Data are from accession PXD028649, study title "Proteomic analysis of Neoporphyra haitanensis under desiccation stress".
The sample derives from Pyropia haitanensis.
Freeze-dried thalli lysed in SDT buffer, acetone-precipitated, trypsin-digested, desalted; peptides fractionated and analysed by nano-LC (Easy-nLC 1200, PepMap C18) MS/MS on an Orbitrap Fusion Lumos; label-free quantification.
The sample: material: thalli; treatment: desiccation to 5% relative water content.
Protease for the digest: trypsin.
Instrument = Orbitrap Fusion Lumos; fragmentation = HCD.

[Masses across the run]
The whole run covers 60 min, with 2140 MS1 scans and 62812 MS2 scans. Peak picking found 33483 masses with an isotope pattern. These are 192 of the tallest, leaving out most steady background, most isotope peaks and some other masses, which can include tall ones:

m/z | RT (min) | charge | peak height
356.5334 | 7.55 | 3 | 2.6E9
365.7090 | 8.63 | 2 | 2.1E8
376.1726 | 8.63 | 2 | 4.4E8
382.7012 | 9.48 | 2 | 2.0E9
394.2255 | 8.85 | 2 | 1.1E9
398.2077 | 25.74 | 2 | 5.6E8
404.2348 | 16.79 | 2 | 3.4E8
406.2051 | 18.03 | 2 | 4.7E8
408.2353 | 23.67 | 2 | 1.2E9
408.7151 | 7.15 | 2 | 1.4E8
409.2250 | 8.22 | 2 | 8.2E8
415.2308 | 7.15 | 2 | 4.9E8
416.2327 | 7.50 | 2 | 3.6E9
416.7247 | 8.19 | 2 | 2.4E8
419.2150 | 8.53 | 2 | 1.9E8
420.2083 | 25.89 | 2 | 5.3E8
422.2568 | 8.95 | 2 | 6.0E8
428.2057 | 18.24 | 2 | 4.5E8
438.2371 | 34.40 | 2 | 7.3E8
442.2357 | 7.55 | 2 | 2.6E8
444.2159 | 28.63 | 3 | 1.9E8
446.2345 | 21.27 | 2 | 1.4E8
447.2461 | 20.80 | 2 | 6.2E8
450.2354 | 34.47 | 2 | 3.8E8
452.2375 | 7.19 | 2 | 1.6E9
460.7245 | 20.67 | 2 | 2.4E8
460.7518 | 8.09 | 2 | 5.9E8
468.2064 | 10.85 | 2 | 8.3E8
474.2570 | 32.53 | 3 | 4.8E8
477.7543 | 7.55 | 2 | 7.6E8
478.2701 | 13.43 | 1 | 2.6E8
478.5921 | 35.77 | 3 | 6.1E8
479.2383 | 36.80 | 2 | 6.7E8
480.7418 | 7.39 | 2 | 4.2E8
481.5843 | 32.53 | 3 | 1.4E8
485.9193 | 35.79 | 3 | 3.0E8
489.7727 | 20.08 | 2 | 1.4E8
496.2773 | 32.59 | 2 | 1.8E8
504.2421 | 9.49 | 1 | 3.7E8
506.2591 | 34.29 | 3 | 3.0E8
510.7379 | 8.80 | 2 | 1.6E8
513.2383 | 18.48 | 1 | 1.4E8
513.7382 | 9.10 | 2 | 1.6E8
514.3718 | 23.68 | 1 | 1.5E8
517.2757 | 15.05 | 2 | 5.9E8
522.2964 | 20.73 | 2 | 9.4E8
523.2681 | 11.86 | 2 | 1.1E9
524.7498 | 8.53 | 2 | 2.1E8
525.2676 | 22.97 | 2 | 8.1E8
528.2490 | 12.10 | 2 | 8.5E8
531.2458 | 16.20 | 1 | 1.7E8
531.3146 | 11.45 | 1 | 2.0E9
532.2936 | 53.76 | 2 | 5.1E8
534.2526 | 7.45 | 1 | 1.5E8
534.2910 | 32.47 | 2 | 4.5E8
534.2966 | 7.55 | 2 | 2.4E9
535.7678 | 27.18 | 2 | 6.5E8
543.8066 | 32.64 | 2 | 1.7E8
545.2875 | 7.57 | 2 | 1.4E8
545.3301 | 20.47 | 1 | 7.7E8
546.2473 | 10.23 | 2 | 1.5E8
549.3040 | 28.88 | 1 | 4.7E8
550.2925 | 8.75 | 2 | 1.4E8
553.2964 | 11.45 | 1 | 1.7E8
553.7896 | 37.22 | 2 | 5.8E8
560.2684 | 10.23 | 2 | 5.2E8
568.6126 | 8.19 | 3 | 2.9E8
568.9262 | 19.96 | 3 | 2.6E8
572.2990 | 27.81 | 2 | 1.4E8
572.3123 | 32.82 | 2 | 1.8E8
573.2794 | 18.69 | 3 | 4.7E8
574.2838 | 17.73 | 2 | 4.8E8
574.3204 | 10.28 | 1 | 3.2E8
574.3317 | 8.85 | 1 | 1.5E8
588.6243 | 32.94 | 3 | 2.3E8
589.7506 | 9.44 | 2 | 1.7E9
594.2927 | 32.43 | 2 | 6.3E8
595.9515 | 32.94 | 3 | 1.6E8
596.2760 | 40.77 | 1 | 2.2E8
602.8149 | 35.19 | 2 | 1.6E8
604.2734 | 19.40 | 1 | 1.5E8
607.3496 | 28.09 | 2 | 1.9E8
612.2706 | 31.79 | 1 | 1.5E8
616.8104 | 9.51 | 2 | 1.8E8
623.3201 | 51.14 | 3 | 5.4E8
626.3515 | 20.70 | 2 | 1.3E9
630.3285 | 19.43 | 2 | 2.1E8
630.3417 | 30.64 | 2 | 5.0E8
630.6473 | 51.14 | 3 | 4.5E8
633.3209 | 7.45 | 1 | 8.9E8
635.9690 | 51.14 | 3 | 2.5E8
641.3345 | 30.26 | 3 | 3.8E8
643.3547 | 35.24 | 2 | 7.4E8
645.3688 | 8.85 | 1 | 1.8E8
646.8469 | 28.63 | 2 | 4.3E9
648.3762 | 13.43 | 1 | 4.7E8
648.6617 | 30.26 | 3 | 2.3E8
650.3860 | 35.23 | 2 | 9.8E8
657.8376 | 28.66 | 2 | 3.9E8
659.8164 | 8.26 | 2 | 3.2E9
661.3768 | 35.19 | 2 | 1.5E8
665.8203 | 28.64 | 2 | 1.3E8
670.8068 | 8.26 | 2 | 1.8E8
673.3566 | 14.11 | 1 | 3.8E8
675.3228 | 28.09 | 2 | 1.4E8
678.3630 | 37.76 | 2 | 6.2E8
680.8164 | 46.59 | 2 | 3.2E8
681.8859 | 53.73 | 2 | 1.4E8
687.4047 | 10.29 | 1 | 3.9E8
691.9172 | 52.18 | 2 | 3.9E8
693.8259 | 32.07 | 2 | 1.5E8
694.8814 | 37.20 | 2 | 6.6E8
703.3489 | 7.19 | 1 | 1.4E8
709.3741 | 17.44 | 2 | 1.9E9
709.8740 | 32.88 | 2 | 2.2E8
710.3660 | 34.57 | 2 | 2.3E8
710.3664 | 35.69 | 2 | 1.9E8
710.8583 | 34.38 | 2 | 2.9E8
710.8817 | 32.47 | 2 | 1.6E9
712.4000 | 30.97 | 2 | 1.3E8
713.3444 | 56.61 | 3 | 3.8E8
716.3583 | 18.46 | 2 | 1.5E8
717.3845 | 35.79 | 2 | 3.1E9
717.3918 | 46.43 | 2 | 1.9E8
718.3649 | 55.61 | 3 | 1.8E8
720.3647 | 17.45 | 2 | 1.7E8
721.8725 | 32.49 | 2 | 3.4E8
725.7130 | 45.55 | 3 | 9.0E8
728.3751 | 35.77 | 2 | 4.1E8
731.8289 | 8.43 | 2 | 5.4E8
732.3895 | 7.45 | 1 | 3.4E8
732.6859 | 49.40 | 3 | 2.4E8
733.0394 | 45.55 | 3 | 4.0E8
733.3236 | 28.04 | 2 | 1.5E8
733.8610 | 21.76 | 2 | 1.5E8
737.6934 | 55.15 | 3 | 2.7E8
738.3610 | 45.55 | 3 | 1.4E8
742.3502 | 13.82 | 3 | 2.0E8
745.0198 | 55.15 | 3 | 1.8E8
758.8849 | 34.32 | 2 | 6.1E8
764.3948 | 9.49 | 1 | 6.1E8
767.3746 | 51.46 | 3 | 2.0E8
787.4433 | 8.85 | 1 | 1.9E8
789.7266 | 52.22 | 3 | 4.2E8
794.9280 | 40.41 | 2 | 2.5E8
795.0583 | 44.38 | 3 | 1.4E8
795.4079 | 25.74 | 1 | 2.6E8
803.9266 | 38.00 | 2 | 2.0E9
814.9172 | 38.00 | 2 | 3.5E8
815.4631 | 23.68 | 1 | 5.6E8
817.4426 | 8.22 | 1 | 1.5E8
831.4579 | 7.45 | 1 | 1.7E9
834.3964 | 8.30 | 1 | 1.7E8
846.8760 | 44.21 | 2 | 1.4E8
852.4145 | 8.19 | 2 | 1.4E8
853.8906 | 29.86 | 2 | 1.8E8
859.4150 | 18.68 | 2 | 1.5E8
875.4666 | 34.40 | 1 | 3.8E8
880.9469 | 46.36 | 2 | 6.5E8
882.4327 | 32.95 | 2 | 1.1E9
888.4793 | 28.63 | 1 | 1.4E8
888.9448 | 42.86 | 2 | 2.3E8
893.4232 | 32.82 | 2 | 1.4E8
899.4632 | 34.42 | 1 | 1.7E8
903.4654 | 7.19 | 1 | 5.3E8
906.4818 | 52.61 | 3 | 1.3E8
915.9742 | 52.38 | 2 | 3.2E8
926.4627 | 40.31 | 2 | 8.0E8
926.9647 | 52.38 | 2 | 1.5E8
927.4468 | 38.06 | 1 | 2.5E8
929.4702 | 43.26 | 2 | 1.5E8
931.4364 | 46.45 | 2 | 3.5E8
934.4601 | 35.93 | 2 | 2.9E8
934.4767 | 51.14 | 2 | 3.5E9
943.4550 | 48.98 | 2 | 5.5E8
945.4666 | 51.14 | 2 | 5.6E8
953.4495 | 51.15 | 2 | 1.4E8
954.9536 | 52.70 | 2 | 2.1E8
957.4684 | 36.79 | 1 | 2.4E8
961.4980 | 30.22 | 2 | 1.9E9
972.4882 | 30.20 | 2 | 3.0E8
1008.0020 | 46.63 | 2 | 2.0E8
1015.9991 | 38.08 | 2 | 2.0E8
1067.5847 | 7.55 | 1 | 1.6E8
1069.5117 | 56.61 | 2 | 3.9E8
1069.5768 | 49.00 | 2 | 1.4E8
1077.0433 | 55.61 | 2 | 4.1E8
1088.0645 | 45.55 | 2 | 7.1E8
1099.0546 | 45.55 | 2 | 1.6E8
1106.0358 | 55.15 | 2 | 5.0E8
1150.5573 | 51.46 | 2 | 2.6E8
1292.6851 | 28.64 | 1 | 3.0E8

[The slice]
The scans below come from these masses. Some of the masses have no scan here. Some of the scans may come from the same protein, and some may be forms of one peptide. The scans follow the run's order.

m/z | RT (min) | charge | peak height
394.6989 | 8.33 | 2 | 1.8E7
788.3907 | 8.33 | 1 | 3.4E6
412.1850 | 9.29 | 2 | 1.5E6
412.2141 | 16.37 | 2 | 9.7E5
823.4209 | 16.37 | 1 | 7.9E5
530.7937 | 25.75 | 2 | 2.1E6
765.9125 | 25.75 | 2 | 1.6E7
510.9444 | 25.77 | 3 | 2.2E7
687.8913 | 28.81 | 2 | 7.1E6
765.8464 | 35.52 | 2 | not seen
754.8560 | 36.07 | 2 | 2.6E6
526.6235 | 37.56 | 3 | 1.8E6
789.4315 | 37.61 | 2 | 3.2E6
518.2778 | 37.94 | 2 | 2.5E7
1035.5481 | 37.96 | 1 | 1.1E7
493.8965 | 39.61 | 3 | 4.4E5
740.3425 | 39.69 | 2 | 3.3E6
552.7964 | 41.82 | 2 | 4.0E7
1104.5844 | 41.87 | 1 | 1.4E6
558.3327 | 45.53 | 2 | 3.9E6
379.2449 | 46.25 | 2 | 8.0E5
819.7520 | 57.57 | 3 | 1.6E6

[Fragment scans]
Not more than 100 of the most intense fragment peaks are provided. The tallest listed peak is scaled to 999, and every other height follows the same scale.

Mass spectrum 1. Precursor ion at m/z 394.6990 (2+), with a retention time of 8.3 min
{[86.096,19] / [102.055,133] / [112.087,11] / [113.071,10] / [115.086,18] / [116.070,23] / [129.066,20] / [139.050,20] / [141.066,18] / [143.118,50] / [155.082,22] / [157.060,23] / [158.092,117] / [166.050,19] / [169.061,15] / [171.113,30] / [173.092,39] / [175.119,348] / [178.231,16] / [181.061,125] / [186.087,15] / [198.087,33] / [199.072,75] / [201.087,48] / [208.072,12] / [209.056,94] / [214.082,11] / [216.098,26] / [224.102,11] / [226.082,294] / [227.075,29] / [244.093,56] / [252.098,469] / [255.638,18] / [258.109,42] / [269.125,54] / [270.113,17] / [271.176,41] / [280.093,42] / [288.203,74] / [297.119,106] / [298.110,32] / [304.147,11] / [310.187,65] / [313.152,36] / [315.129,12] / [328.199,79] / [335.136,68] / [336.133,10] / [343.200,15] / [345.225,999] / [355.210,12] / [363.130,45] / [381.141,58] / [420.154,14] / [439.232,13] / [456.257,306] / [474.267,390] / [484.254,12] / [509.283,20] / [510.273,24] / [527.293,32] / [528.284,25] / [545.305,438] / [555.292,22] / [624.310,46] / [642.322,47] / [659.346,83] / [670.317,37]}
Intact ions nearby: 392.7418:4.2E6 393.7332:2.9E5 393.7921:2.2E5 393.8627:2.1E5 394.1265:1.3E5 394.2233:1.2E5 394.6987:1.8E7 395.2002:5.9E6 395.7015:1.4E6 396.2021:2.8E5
Proposed peptides:
1. ENAEGLR	99%
Source protein: Uncharacterized protein (I4F81_001982, A0ACC3BPG3, Pyropia yezoensis)
Fragment assignments:
  86.096 imm. L/I
  102.055 a1
  112.087 imm. R-NH3
  143.118 int GL-CO
  158.092 y1-NH3
  171.113 int GL
  173.092 int AE-CO
  175.119 y1
  186.087 int NA
  201.087 int AE
  216.098 a2
  226.082 b2-H2O
  244.093 b2
  258.109 int AEG
  271.176 y2-NH3
  288.203 y2
  297.119 b3-H2O
  315.129 b3
  328.199 y3-NH3
  345.225 y3
  456.257 y4-H2O
  474.267 y4
  527.293 y5-H2O
  545.305 y5
  642.322 y6-NH3
  659.346 y6

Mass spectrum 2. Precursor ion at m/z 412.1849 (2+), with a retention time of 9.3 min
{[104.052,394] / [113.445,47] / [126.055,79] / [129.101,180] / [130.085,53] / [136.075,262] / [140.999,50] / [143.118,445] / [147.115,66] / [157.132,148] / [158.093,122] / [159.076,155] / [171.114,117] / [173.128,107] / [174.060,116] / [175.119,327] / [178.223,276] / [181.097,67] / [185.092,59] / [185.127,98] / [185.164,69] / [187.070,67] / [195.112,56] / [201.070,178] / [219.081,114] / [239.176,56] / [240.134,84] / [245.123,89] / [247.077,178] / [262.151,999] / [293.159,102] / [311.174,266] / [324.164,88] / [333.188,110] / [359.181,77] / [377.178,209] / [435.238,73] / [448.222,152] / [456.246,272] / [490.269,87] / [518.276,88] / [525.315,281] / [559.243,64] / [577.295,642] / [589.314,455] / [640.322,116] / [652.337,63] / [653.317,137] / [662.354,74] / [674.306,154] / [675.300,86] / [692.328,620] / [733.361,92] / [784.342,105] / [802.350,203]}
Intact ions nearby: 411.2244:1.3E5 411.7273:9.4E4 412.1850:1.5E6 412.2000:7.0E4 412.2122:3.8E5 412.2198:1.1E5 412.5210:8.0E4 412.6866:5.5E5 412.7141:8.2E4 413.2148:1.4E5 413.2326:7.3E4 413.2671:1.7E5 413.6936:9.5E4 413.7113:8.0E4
Proposed peptides:
1. MDSIDSR	99%
Source protein: Large ribosomal subunit protein uL23c (rpl23, Q1XDH6, Pyropia yezoensis)
Fragment assignments:
  104.052 imm. M
  158.093 y1-NH3
  175.119 y1
  219.081 a2
  245.123 y2-NH3
  247.077 b2
  262.151 y2
  377.178 y3
  577.295 y5
  674.306 y6-H2O
  675.300 y6-NH3
  692.328 y6

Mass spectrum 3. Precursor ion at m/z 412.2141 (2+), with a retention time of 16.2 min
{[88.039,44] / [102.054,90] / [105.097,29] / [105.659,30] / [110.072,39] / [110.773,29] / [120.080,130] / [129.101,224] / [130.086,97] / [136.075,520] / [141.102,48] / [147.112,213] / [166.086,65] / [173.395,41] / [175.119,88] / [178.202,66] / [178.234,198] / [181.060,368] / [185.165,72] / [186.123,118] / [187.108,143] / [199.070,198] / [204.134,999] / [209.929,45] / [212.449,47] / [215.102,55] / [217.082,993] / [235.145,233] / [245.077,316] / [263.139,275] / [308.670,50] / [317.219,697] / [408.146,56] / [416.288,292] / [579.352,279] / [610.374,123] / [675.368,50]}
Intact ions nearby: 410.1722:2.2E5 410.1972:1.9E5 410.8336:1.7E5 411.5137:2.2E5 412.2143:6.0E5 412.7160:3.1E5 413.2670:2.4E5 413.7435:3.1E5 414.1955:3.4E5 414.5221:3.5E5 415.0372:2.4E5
Proposed peptides:
1. DEYVIGK	99%
Source protein: Uncharacterized protein (I4F81_001190, A0ACC3BLG3, Pyropia yezoensis)
Fragment assignments:
  88.039 a1
  102.054 imm. E
  129.101 y1-H2O
  130.086 y1-NH3
  136.075 imm. Y
  147.112 y1
  186.123 y2-H2O
  187.108 y2-NH3
  204.134 y2
  217.082 a2
  235.145 int YV-CO
  245.077 b2
  263.139 int YV
  317.219 y3
  408.146 b3
  416.288 y4
  579.352 y5

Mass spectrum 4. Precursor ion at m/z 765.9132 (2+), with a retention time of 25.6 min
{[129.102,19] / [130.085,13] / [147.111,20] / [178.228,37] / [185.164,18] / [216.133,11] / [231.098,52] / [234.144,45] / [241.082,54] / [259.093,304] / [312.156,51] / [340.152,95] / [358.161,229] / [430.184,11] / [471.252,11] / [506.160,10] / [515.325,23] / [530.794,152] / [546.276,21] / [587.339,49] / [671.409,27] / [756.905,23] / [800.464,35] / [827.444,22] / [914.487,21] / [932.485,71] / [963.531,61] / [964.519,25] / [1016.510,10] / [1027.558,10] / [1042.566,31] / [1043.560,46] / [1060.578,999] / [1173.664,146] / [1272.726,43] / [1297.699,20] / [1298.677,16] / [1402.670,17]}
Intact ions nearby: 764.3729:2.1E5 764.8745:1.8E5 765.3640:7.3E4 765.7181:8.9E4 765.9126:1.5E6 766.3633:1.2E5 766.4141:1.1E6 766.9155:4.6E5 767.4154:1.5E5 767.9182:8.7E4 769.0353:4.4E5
Proposed peptides:
1. EEVLPYERPALSK	99%
Source protein: Uncharacterized protein (I4F81_001982, A0ACC3BPG3, Pyropia yezoensis)
Fragment assignments:
  129.102 y1-H2O
  130.085 y1-NH3
  147.111 y1
  216.133 y2-H2O
  231.098 a2
  234.144 y2
  241.082 b2-H2O
  259.093 b2
  340.152 b3-H2O
  358.161 b3
  471.252 b4
  515.325 y5
  530.794 y9++
  587.339 y10++
  671.409 y6
  756.905 p-H2O++
  800.464 y7
  963.531 y8
  1016.510 b8
  1042.566 y9-H2O
  1043.560 y9-NH3
  1060.578 y9
  1173.664 y10
  1272.726 y11
  1297.699 b11

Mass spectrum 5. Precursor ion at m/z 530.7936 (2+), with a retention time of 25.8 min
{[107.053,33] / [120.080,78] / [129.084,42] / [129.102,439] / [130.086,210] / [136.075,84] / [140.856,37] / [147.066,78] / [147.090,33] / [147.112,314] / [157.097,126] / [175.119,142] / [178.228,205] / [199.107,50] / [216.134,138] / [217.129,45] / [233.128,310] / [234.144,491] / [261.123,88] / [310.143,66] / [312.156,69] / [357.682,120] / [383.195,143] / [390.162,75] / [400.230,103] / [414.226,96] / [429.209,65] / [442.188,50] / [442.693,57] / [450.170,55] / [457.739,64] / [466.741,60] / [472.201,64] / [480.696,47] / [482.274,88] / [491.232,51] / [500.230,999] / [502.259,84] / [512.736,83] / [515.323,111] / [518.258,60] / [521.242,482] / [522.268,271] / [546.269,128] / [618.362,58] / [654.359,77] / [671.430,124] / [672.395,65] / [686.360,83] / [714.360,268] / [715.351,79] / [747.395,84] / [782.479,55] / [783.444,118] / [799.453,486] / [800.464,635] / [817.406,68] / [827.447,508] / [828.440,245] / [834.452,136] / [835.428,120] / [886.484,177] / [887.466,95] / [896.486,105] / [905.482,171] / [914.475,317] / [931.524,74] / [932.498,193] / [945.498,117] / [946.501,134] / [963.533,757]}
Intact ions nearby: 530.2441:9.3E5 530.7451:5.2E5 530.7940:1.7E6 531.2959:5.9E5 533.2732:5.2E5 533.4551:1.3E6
Against scan 4, the neutral mass is about 470.24 Da lighter. The two peak together, so the shorter may have broken off the longer in the ion source. Recurring here: that scan's y1, y2, y5, y7 and y8. Moved by the same mass: that scan's b8 to 546.269 (b4 here), b11 to 827.447 (b7 here).
Proposed peptides:
1. PYERPALSK	99%
Source protein: Uncharacterized protein (I4F81_001982, A0ACC3BPG3, Pyropia yezoensis)
Fragment assignments:
  129.102 y1-H2O
  130.086 y1-NH3
  136.075 imm. Y
  147.112 y1
  216.134 y2-H2O
  233.128 a2
  234.144 y2
  261.123 b2
  357.682 b6++
  390.162 b3
  414.226 b7++
  457.739 b8++
  482.274 y8++
  515.323 y5
  546.269 b4
  671.430 y6
  686.360 a6
  714.360 b6
  783.444 y7-NH3
  799.453 a7
  800.464 y7
  827.447 b7
  886.484 a8
  914.475 b8
  945.498 y8-H2O
  946.501 y8-NH3
  963.533 y8

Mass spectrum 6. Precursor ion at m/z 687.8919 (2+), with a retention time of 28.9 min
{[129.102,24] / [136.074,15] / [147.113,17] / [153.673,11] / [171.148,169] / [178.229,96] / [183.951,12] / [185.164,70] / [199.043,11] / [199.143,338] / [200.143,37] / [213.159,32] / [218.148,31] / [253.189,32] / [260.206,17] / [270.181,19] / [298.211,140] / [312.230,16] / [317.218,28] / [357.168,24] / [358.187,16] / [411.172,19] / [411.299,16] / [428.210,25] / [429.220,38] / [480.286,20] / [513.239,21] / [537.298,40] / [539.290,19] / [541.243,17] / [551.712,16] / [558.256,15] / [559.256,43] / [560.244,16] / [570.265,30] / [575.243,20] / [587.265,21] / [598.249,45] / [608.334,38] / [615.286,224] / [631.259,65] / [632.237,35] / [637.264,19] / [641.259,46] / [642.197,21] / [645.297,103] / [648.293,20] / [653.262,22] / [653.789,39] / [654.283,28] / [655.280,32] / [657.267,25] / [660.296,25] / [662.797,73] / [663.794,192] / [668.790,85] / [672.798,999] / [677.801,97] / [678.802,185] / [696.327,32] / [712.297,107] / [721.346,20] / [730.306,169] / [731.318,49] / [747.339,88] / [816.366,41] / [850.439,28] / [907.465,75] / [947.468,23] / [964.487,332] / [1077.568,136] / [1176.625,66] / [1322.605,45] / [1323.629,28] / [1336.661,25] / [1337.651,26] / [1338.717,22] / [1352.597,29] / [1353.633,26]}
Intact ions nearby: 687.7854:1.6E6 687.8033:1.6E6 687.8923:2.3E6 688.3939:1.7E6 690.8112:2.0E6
Proposed peptides:
1. VVVLGGGNAAGYVAK	99%
Source protein: Uncharacterized protein (I4F81_001982, A0ACC3BPG3, Pyropia yezoensis)
Fragment assignments:
  129.102 y1-H2O
  136.074 imm. Y
  147.113 y1
  171.148 a2
  199.143 b2
  218.148 y2
  270.181 int VLG
  298.211 b3
  312.230 int VVL
  317.218 y3
  411.299 b4
  480.286 y4
  537.298 y5
  539.290 y12++
  608.334 y6
  850.439 y9
  907.465 y10
  947.468 y11-NH3
  964.487 y11
  1077.568 y12
  1176.625 y13

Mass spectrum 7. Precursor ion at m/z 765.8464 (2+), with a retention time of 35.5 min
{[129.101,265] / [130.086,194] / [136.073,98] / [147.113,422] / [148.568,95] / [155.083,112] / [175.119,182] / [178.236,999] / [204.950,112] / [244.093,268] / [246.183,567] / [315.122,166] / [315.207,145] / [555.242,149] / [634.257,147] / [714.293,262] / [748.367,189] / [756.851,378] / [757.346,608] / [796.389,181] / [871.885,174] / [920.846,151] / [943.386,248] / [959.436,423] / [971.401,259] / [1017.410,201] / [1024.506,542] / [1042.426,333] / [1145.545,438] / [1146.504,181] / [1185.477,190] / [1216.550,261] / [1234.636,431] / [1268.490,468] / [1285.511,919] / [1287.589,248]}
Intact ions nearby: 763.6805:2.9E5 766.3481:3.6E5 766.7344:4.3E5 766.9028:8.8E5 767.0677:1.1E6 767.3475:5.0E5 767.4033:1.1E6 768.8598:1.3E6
Proposed peptides:
1. QDAAWYADAGVDVK + a sodium ion in place of a proton (+21.982 Da) (site open)	90%
Source protein: Uncharacterized protein (I4F81_001982, A0ACC3BPG3, Pyropia yezoensis)
Fragment assignments:
  129.101 y1-H2O
  130.086 y1-NH3
  136.073 imm. Y
  147.113 y1
  244.093 b2
  246.183 y2
  756.851 p-H2O++
  757.346 p-NH3++
  796.389 y8
  959.436 y9
  1145.545 y10
  1216.550 y11
  1268.490 b12-NH3
  1285.511 b12
  1287.589 y12

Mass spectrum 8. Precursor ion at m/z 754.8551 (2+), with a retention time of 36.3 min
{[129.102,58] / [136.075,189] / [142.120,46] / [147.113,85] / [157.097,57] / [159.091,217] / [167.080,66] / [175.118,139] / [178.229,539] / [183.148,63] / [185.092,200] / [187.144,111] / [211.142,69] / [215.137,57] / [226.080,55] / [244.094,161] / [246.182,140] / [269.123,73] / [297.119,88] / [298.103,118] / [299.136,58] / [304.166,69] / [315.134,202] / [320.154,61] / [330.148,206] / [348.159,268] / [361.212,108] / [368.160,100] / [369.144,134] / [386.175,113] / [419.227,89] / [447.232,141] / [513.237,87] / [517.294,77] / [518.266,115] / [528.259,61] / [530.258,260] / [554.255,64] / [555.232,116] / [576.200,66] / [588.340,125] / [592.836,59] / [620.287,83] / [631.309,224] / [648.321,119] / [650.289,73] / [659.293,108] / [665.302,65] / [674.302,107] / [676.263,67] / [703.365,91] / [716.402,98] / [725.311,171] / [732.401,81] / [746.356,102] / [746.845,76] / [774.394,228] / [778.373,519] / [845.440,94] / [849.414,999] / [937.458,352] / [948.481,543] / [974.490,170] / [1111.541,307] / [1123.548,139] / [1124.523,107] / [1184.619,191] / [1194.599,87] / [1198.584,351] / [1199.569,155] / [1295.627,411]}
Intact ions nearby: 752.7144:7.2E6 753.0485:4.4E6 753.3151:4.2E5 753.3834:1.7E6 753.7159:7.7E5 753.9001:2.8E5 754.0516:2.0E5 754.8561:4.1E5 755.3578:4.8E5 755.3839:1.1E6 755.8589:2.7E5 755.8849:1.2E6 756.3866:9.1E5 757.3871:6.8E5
Compared with scan 7, the neutral mass is about 21.98 Da lighter. Shared peaks include that scan's b2, y1 and y2. Moved by the same mass: that scan's y8 to 774.394, y9 to 937.458, y10 to 1123.548.
Proposed peptides:
1. QDAAWYADAGVDVK	99%
Source protein: Uncharacterized protein (I4F81_001982, A0ACC3BPG3, Pyropia yezoensis)
Fragment assignments:
  129.102 y1-H2O
  136.075 imm. Y
  147.113 y1
  159.091 imm. W
  226.080 b2-H2O
  244.094 b2
  246.182 y2
  297.119 b3-H2O
  298.103 b3-NH3
  315.134 b3
  361.212 y3
  368.160 b4-H2O
  369.144 b4-NH3
  386.175 b4
  517.294 y5
  588.340 y6
  703.365 y7
  746.356 p-NH3++
  774.394 y8
  937.458 y9
  1123.548 y10
  1194.599 y11
Probable second peptide in the scan: ITPSYVAFTPEER (2+, m/z 755.38): y1 175.118, y4 530.258, y5 631.309, y6 778.373, y7 849.414, y8 948.481, y9 1111.541, y10 1198.584, y11 1295.627

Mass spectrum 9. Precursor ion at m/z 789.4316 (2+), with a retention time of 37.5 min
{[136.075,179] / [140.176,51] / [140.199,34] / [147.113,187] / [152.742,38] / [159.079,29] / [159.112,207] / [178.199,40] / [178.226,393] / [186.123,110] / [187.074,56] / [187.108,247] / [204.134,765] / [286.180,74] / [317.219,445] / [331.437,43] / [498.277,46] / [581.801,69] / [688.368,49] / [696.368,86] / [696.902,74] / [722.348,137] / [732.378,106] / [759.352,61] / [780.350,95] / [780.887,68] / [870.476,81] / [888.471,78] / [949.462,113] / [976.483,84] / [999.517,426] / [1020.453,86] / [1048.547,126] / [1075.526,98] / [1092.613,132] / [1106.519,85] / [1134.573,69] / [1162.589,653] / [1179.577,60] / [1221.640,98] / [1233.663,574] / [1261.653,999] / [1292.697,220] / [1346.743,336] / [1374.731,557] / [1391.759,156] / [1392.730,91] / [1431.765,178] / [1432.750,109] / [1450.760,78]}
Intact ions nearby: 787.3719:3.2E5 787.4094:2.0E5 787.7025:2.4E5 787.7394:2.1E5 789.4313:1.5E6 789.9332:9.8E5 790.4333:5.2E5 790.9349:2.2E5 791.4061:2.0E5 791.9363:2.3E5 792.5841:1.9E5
Compared with scan 3, the neutral mass is about 754.44 Da heavier. Recurring here: scan 3's y1, y2 and y3. Shifted by that mass: that scan's b2 to 999.517 (b9 here), b3 to 1162.589 (b10 here).
Proposed peptides:
1. SVVAELRDEYVIGK	99%
Source protein: Uncharacterized protein (I4F81_001190, A0ACC3BLG3, Pyropia yezoensis)
Fragment assignments:
  136.075 imm. Y
  147.113 y1
  159.112 a2
  186.123 y2-H2O
  187.108 b2
  204.134 y2
  286.180 b3
  317.219 y3
  581.801 b10++
  696.368 y12++
  870.476 b8
  999.517 b9
  1092.613 y9
  1162.589 b10
  1221.640 y10
  1233.663 a11
  1261.653 b11
  1292.697 y11
  1346.743 a12
  1374.731 b12
  1391.759 y12
  1431.765 b13

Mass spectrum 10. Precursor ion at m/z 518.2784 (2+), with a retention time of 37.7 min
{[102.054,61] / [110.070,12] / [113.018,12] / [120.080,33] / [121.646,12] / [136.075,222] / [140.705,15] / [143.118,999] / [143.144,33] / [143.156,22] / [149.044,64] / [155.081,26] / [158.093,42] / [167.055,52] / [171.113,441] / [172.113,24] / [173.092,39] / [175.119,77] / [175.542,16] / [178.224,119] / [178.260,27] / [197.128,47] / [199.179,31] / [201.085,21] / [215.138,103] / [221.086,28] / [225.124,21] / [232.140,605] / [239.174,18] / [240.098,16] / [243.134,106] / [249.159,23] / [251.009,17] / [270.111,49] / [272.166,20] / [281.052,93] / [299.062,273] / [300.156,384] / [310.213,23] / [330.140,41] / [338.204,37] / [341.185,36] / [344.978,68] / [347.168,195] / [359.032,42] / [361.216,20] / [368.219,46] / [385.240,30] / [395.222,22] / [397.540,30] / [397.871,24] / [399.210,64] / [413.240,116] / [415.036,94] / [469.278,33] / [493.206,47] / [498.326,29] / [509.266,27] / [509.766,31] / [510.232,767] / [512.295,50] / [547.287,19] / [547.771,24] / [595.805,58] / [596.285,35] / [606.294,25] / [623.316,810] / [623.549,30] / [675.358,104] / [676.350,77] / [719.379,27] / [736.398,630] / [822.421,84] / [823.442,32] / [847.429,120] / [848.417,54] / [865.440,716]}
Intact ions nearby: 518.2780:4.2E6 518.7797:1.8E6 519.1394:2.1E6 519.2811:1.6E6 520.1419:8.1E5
Proposed peptides:
1. GIELLYDGR	99%
Source protein: Uncharacterized protein (I4F81_001982, A0ACC3BPG3, Pyropia yezoensis)
Fragment assignments:
  102.054 imm. E
  136.075 imm. Y
  143.118 a2
  158.093 y1-NH3
  171.113 b2
  175.119 y1
  215.138 int IE-CO
  225.124 int IE-H2O
  232.140 y2
  243.134 int IE
  300.156 b3
  330.140 y3-NH3
  347.168 y3
  413.240 b4
  493.206 y4-NH3
  509.266 p-H2O++
  509.766 p-NH3++
  510.232 y4
  606.294 y5-NH3
  623.316 y5
  719.379 y6-NH3
  736.398 y6
  847.429 y7-H2O
  848.417 y7-NH3
  865.440 y7

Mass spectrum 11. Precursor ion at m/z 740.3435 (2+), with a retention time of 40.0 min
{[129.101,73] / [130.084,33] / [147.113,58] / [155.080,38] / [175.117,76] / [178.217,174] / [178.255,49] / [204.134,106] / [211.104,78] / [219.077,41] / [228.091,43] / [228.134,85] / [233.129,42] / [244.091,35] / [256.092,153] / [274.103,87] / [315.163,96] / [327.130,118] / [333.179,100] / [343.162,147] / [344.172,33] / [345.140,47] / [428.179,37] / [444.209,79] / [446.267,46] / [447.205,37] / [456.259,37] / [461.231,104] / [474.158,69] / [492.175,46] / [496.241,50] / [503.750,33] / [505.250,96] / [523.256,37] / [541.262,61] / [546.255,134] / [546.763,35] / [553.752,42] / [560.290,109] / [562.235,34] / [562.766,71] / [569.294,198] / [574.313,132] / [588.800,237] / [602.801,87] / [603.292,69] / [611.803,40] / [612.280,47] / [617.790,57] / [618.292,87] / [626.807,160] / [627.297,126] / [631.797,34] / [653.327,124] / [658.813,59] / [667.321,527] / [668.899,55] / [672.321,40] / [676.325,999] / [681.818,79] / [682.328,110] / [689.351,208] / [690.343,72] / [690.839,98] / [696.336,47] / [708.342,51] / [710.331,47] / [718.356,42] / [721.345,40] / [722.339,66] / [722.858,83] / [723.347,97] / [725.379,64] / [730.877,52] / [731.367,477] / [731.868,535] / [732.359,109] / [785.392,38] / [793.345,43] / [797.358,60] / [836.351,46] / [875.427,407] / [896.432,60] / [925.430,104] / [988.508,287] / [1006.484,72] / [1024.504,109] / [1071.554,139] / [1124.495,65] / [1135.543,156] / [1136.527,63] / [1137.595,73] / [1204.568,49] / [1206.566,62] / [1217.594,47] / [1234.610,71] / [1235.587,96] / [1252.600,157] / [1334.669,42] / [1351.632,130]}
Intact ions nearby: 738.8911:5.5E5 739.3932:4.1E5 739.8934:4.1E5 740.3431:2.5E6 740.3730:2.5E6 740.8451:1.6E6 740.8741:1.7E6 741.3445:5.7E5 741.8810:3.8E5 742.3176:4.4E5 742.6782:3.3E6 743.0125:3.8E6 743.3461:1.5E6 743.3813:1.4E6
Proposed peptides:
1. DGTAM[+15.9949]LWDLQEGK	99%
Source protein: Uncharacterized protein (I4F81_001190, A0ACC3BLG3, Pyropia yezoensis)
Fragment assignments:
  129.101 y1-H2O
  130.084 y1-NH3
  147.113 y1
  204.134 y2
  256.092 b3-H2O
  274.103 b3
  315.163 y3-H2O
  327.130 b4-H2O
  333.179 y3
  345.140 b4
  428.179 b5-CH4SO
  444.209 y4-NH3
  447.205 int M[+15.9949]LW
  461.231 y4
  492.175 b5
  541.262 b6-CH4SO
  562.235 int M[+15.9949]LWD
  574.313 y5
  672.321 y6-NH3
  689.351 y6
  708.342 p-CH4SO++
  875.427 y7
  988.508 y8
  1135.543 y9

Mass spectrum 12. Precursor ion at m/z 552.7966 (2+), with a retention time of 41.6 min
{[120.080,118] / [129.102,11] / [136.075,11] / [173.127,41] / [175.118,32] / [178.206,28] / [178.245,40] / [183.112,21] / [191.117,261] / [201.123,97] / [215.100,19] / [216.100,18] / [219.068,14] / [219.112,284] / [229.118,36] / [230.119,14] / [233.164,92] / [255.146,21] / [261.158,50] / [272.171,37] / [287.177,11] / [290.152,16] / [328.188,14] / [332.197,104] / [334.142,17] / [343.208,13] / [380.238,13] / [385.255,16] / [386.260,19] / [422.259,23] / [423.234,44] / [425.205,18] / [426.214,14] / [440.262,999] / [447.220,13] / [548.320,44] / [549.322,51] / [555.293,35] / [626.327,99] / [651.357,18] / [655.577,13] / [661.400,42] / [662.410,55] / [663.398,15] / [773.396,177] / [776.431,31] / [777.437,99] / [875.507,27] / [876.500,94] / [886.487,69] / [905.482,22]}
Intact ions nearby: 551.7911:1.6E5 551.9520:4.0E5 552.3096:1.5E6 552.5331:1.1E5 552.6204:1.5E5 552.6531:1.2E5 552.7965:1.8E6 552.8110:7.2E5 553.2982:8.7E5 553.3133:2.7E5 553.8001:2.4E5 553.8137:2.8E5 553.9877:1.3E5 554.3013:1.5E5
Proposed peptides:
1. AFLFADPPAR	98%
Source protein: Uncharacterized protein (I4F81_001982, A0ACC3BPG3, Pyropia yezoensis)
Fragment assignments:
  120.080 imm. F
  175.118 y1
  191.117 a2
  219.112 b2
  233.164 int FL-CO
  261.158 int FL
  332.197 b3
  334.142 int FAD
  343.208 y3
  423.234 y4-NH3
  440.262 y4
  555.293 y5
  626.327 y6
  773.396 y7
  886.487 y8
Probable second peptide in the scan: EVVDLYIPR (2+, m/z 552.31): b2 229.118, y2 272.171, b3 328.188, y3 385.255, y4 548.320, y5 661.400, y6 776.431

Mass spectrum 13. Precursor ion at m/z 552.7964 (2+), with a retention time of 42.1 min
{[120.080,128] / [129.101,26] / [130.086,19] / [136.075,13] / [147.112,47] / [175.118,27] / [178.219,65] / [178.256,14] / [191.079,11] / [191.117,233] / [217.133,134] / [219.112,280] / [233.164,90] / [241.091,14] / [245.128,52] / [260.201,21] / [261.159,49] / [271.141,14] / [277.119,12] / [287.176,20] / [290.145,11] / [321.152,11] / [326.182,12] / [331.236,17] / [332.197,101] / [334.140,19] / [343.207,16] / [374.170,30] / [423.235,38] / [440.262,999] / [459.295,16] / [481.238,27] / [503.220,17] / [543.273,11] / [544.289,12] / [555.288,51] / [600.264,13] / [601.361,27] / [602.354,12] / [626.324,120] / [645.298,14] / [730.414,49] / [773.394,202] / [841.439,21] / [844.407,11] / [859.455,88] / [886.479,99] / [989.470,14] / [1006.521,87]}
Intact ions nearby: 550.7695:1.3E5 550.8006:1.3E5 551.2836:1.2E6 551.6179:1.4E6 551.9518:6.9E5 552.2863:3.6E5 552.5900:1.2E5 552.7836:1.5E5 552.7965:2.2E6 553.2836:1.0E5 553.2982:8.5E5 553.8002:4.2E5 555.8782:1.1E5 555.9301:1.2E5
Same precursor as scan 12. Recurring here: scan 12's b3, y1, y3, y4, y5, y6, y7 and y8.
Proposed peptides:
1. AFLFADPPAR	99%
Source protein: Uncharacterized protein (I4F81_001982, A0ACC3BPG3, Pyropia yezoensis)
Fragment assignments:
  120.080 imm. F
  175.118 y1
  191.117 a2
  219.112 b2
  233.164 int FL-CO
  261.159 int FL
  326.182 y3-NH3
  332.197 b3
  334.140 int FAD
  343.207 y3
  423.235 y4-NH3
  440.262 y4
  555.288 y5
  626.324 y6
  773.394 y7
  886.479 y8

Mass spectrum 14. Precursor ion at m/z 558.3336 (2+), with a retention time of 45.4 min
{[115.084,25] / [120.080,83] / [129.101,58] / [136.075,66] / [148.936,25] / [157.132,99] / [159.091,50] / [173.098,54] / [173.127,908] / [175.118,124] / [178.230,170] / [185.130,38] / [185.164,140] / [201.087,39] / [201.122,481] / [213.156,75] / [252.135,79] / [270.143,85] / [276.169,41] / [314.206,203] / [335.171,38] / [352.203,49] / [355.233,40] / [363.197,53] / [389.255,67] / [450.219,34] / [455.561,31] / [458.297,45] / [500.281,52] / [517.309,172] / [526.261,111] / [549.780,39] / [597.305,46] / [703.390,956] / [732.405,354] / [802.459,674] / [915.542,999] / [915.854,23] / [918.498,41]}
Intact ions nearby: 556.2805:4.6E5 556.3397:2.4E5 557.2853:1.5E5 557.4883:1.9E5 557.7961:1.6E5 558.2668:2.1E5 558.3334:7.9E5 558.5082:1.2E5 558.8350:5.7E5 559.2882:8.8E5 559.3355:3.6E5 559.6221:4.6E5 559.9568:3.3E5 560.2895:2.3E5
Proposed peptides:
1. TVIVWQLTR	99%
Source protein: Uncharacterized protein (I4F81_001190, A0ACC3BLG3, Pyropia yezoensis)
Fragment assignments:
  159.091 imm. W
  173.127 a2
  175.118 y1
  201.122 b2
  276.169 y2
  314.206 b3
  352.203 y5++
  389.255 y3
  500.281 y4-NH3
  517.309 y4
  703.390 y5
  802.459 y6
  915.542 y7

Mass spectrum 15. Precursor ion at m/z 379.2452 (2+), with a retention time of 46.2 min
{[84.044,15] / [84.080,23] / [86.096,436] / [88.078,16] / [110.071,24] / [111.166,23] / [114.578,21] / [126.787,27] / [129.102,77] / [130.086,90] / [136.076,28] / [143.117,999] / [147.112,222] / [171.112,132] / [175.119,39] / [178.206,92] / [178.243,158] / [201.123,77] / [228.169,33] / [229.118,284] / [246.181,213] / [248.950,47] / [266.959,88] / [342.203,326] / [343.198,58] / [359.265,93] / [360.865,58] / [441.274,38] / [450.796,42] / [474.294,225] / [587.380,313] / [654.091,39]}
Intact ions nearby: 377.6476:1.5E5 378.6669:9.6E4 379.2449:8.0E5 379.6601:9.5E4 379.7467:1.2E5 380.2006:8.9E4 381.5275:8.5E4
Proposed peptides:
1. GLLDLVK	90%
Source protein: Large ribosomal subunit protein uL23c (rpl23, Q1XDH6, Pyropia yezoensis)
Fragment assignments:
  84.080 imm. K-NH3
  86.096 imm. L/I
  129.102 y1-H2O
  130.086 y1-NH3
  143.117 a2
  147.112 y1
  171.112 b2
  201.123 int LD-CO
  228.169 y2-H2O
  229.118 int LD
  246.181 y2
  342.203 int LLD
  359.265 y3
  441.274 int LDLV
  474.294 y4
  587.380 y5

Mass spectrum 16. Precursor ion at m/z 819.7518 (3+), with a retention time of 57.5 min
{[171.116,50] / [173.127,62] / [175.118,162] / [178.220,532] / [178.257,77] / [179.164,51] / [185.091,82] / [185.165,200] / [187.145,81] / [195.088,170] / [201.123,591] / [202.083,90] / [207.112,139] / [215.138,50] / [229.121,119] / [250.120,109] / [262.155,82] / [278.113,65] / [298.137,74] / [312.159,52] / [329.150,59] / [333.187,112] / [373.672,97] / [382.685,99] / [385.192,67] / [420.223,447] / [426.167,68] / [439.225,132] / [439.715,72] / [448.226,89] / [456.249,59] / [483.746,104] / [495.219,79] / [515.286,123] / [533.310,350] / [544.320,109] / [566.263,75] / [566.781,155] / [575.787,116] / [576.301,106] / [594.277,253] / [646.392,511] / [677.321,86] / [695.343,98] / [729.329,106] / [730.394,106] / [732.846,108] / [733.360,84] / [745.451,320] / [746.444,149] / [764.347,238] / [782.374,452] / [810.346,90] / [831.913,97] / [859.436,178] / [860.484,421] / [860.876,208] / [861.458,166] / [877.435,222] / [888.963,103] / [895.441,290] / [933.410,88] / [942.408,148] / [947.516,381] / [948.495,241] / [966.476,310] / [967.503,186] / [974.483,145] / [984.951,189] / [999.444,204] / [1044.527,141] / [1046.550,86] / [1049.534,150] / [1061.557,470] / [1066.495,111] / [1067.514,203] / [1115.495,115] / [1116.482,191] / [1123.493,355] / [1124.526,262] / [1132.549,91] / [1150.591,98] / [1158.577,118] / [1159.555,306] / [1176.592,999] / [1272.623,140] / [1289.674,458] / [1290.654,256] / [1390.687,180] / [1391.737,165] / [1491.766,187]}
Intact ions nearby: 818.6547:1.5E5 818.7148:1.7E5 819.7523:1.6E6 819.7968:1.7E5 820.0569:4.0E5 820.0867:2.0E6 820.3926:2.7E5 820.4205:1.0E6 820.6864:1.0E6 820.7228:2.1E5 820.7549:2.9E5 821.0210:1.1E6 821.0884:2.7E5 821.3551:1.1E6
Proposed peptides:
1. GHGGWVTSLATTLDNSDVLLSASR	99%
Source protein: Uncharacterized protein (I4F81_001190, A0ACC3BLG3, Pyropia yezoensis)
Fragment assignments:
  173.127 int VT-CO
  175.118 y1
  187.145 int TL-CO
  195.088 b2
  201.123 int VT
  202.083 int NS
  215.138 int TL
  229.121 int LD
  262.155 y2
  333.187 y3
  420.223 y4
  439.225 b9-H2O++
  448.226 b9++
  483.746 b10++
  495.219 b5
  515.286 y5-H2O
  533.310 y5
  575.787 b12-H2O++
  594.277 b6
  646.392 y6
  677.321 b7-H2O
  745.451 y7
  764.347 b8-H2O
  860.484 y8
  877.435 b9-H2O
  895.441 b9
  947.516 y9
  966.476 b10
  1044.527 y10-NH3
  1049.534 b11-H2O
  1061.557 y10
  1067.514 b11
  1158.577 y11-H2O
  1159.555 y11-NH3
  1176.592 y11
  1272.623 y12-NH3
  1289.674 y12
  1491.766 y14

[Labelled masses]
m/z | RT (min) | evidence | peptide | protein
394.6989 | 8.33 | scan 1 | ENAEGLR | Uncharacterized protein (A0ACC3BPG3)
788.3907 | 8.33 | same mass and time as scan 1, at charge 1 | ENAEGLR | Uncharacterized protein (A0ACC3BPG3)
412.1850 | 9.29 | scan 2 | MDSIDSR | rpl23
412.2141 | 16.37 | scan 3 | DEYVIGK | Uncharacterized protein (A0ACC3BLG3)
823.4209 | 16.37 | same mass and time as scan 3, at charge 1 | DEYVIGK | Uncharacterized protein (A0ACC3BLG3)
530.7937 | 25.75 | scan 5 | PYERPALSK | Uncharacterized protein (A0ACC3BPG3)
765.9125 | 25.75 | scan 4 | EEVLPYERPALSK | Uncharacterized protein (A0ACC3BPG3)
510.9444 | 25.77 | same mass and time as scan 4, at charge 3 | EEVLPYERPALSK | Uncharacterized protein (A0ACC3BPG3)
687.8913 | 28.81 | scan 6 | VVVLGGGNAAGYVAK | Uncharacterized protein (A0ACC3BPG3)
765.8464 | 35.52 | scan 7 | QDAAWYADAGVDVK with a sodium ion in place of a proton (+21.982 Da) (unlocalised) | Uncharacterized protein (A0ACC3BPG3)
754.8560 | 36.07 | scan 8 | QDAAWYADAGVDVK | Uncharacterized protein (A0ACC3BPG3)
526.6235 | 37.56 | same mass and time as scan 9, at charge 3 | SVVAELRDEYVIGK | Uncharacterized protein (A0ACC3BLG3)
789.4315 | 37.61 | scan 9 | SVVAELRDEYVIGK | Uncharacterized protein (A0ACC3BLG3)
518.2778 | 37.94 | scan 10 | GIELLYDGR | Uncharacterized protein (A0ACC3BPG3)
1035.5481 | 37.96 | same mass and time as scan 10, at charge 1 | GIELLYDGR | Uncharacterized protein (A0ACC3BPG3)
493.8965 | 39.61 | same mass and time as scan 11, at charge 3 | DGTAM[+15.9949]LWDLQEGK | Uncharacterized protein (A0ACC3BLG3)
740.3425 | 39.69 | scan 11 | DGTAM[+15.9949]LWDLQEGK | Uncharacterized protein (A0ACC3BLG3)
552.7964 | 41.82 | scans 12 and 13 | AFLFADPPAR | Uncharacterized protein (A0ACC3BPG3)
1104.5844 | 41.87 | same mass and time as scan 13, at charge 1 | AFLFADPPAR | Uncharacterized protein (A0ACC3BPG3)
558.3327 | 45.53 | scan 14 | TVIVWQLTR | Uncharacterized protein (A0ACC3BLG3)
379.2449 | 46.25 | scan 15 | GLLDLVK | rpl23
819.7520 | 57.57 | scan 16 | GHGGWVTSLATTLDNSDVLLSASR | Uncharacterized protein (A0ACC3BLG3)

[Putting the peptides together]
- Scans 1, 4, 5, 6, 7, 8, 10, 12 and 13: 7 peptides of Uncharacterized protein (I4F81_001982, A0ACC3BPG3, Pyropia yezoensis). These scans cover residues 60-74, 91-113, 128-141, 197-203 and 269-277 of its 481 residues.
- Scans 2 and 15: 2 peptides of Large ribosomal subunit protein uL23c (rpl23, Q1XDH6, Pyropia yezoensis). These scans cover residues 11-24 of its 110 residues.
- Scans 3, 9, 11, 14 and 16: 5 peptides of Uncharacterized protein (I4F81_001190, A0ACC3BLG3, Pyropia yezoensis). These scans cover residues 13-36, 39-47, 215-227 and 267-280 of its 343 residues.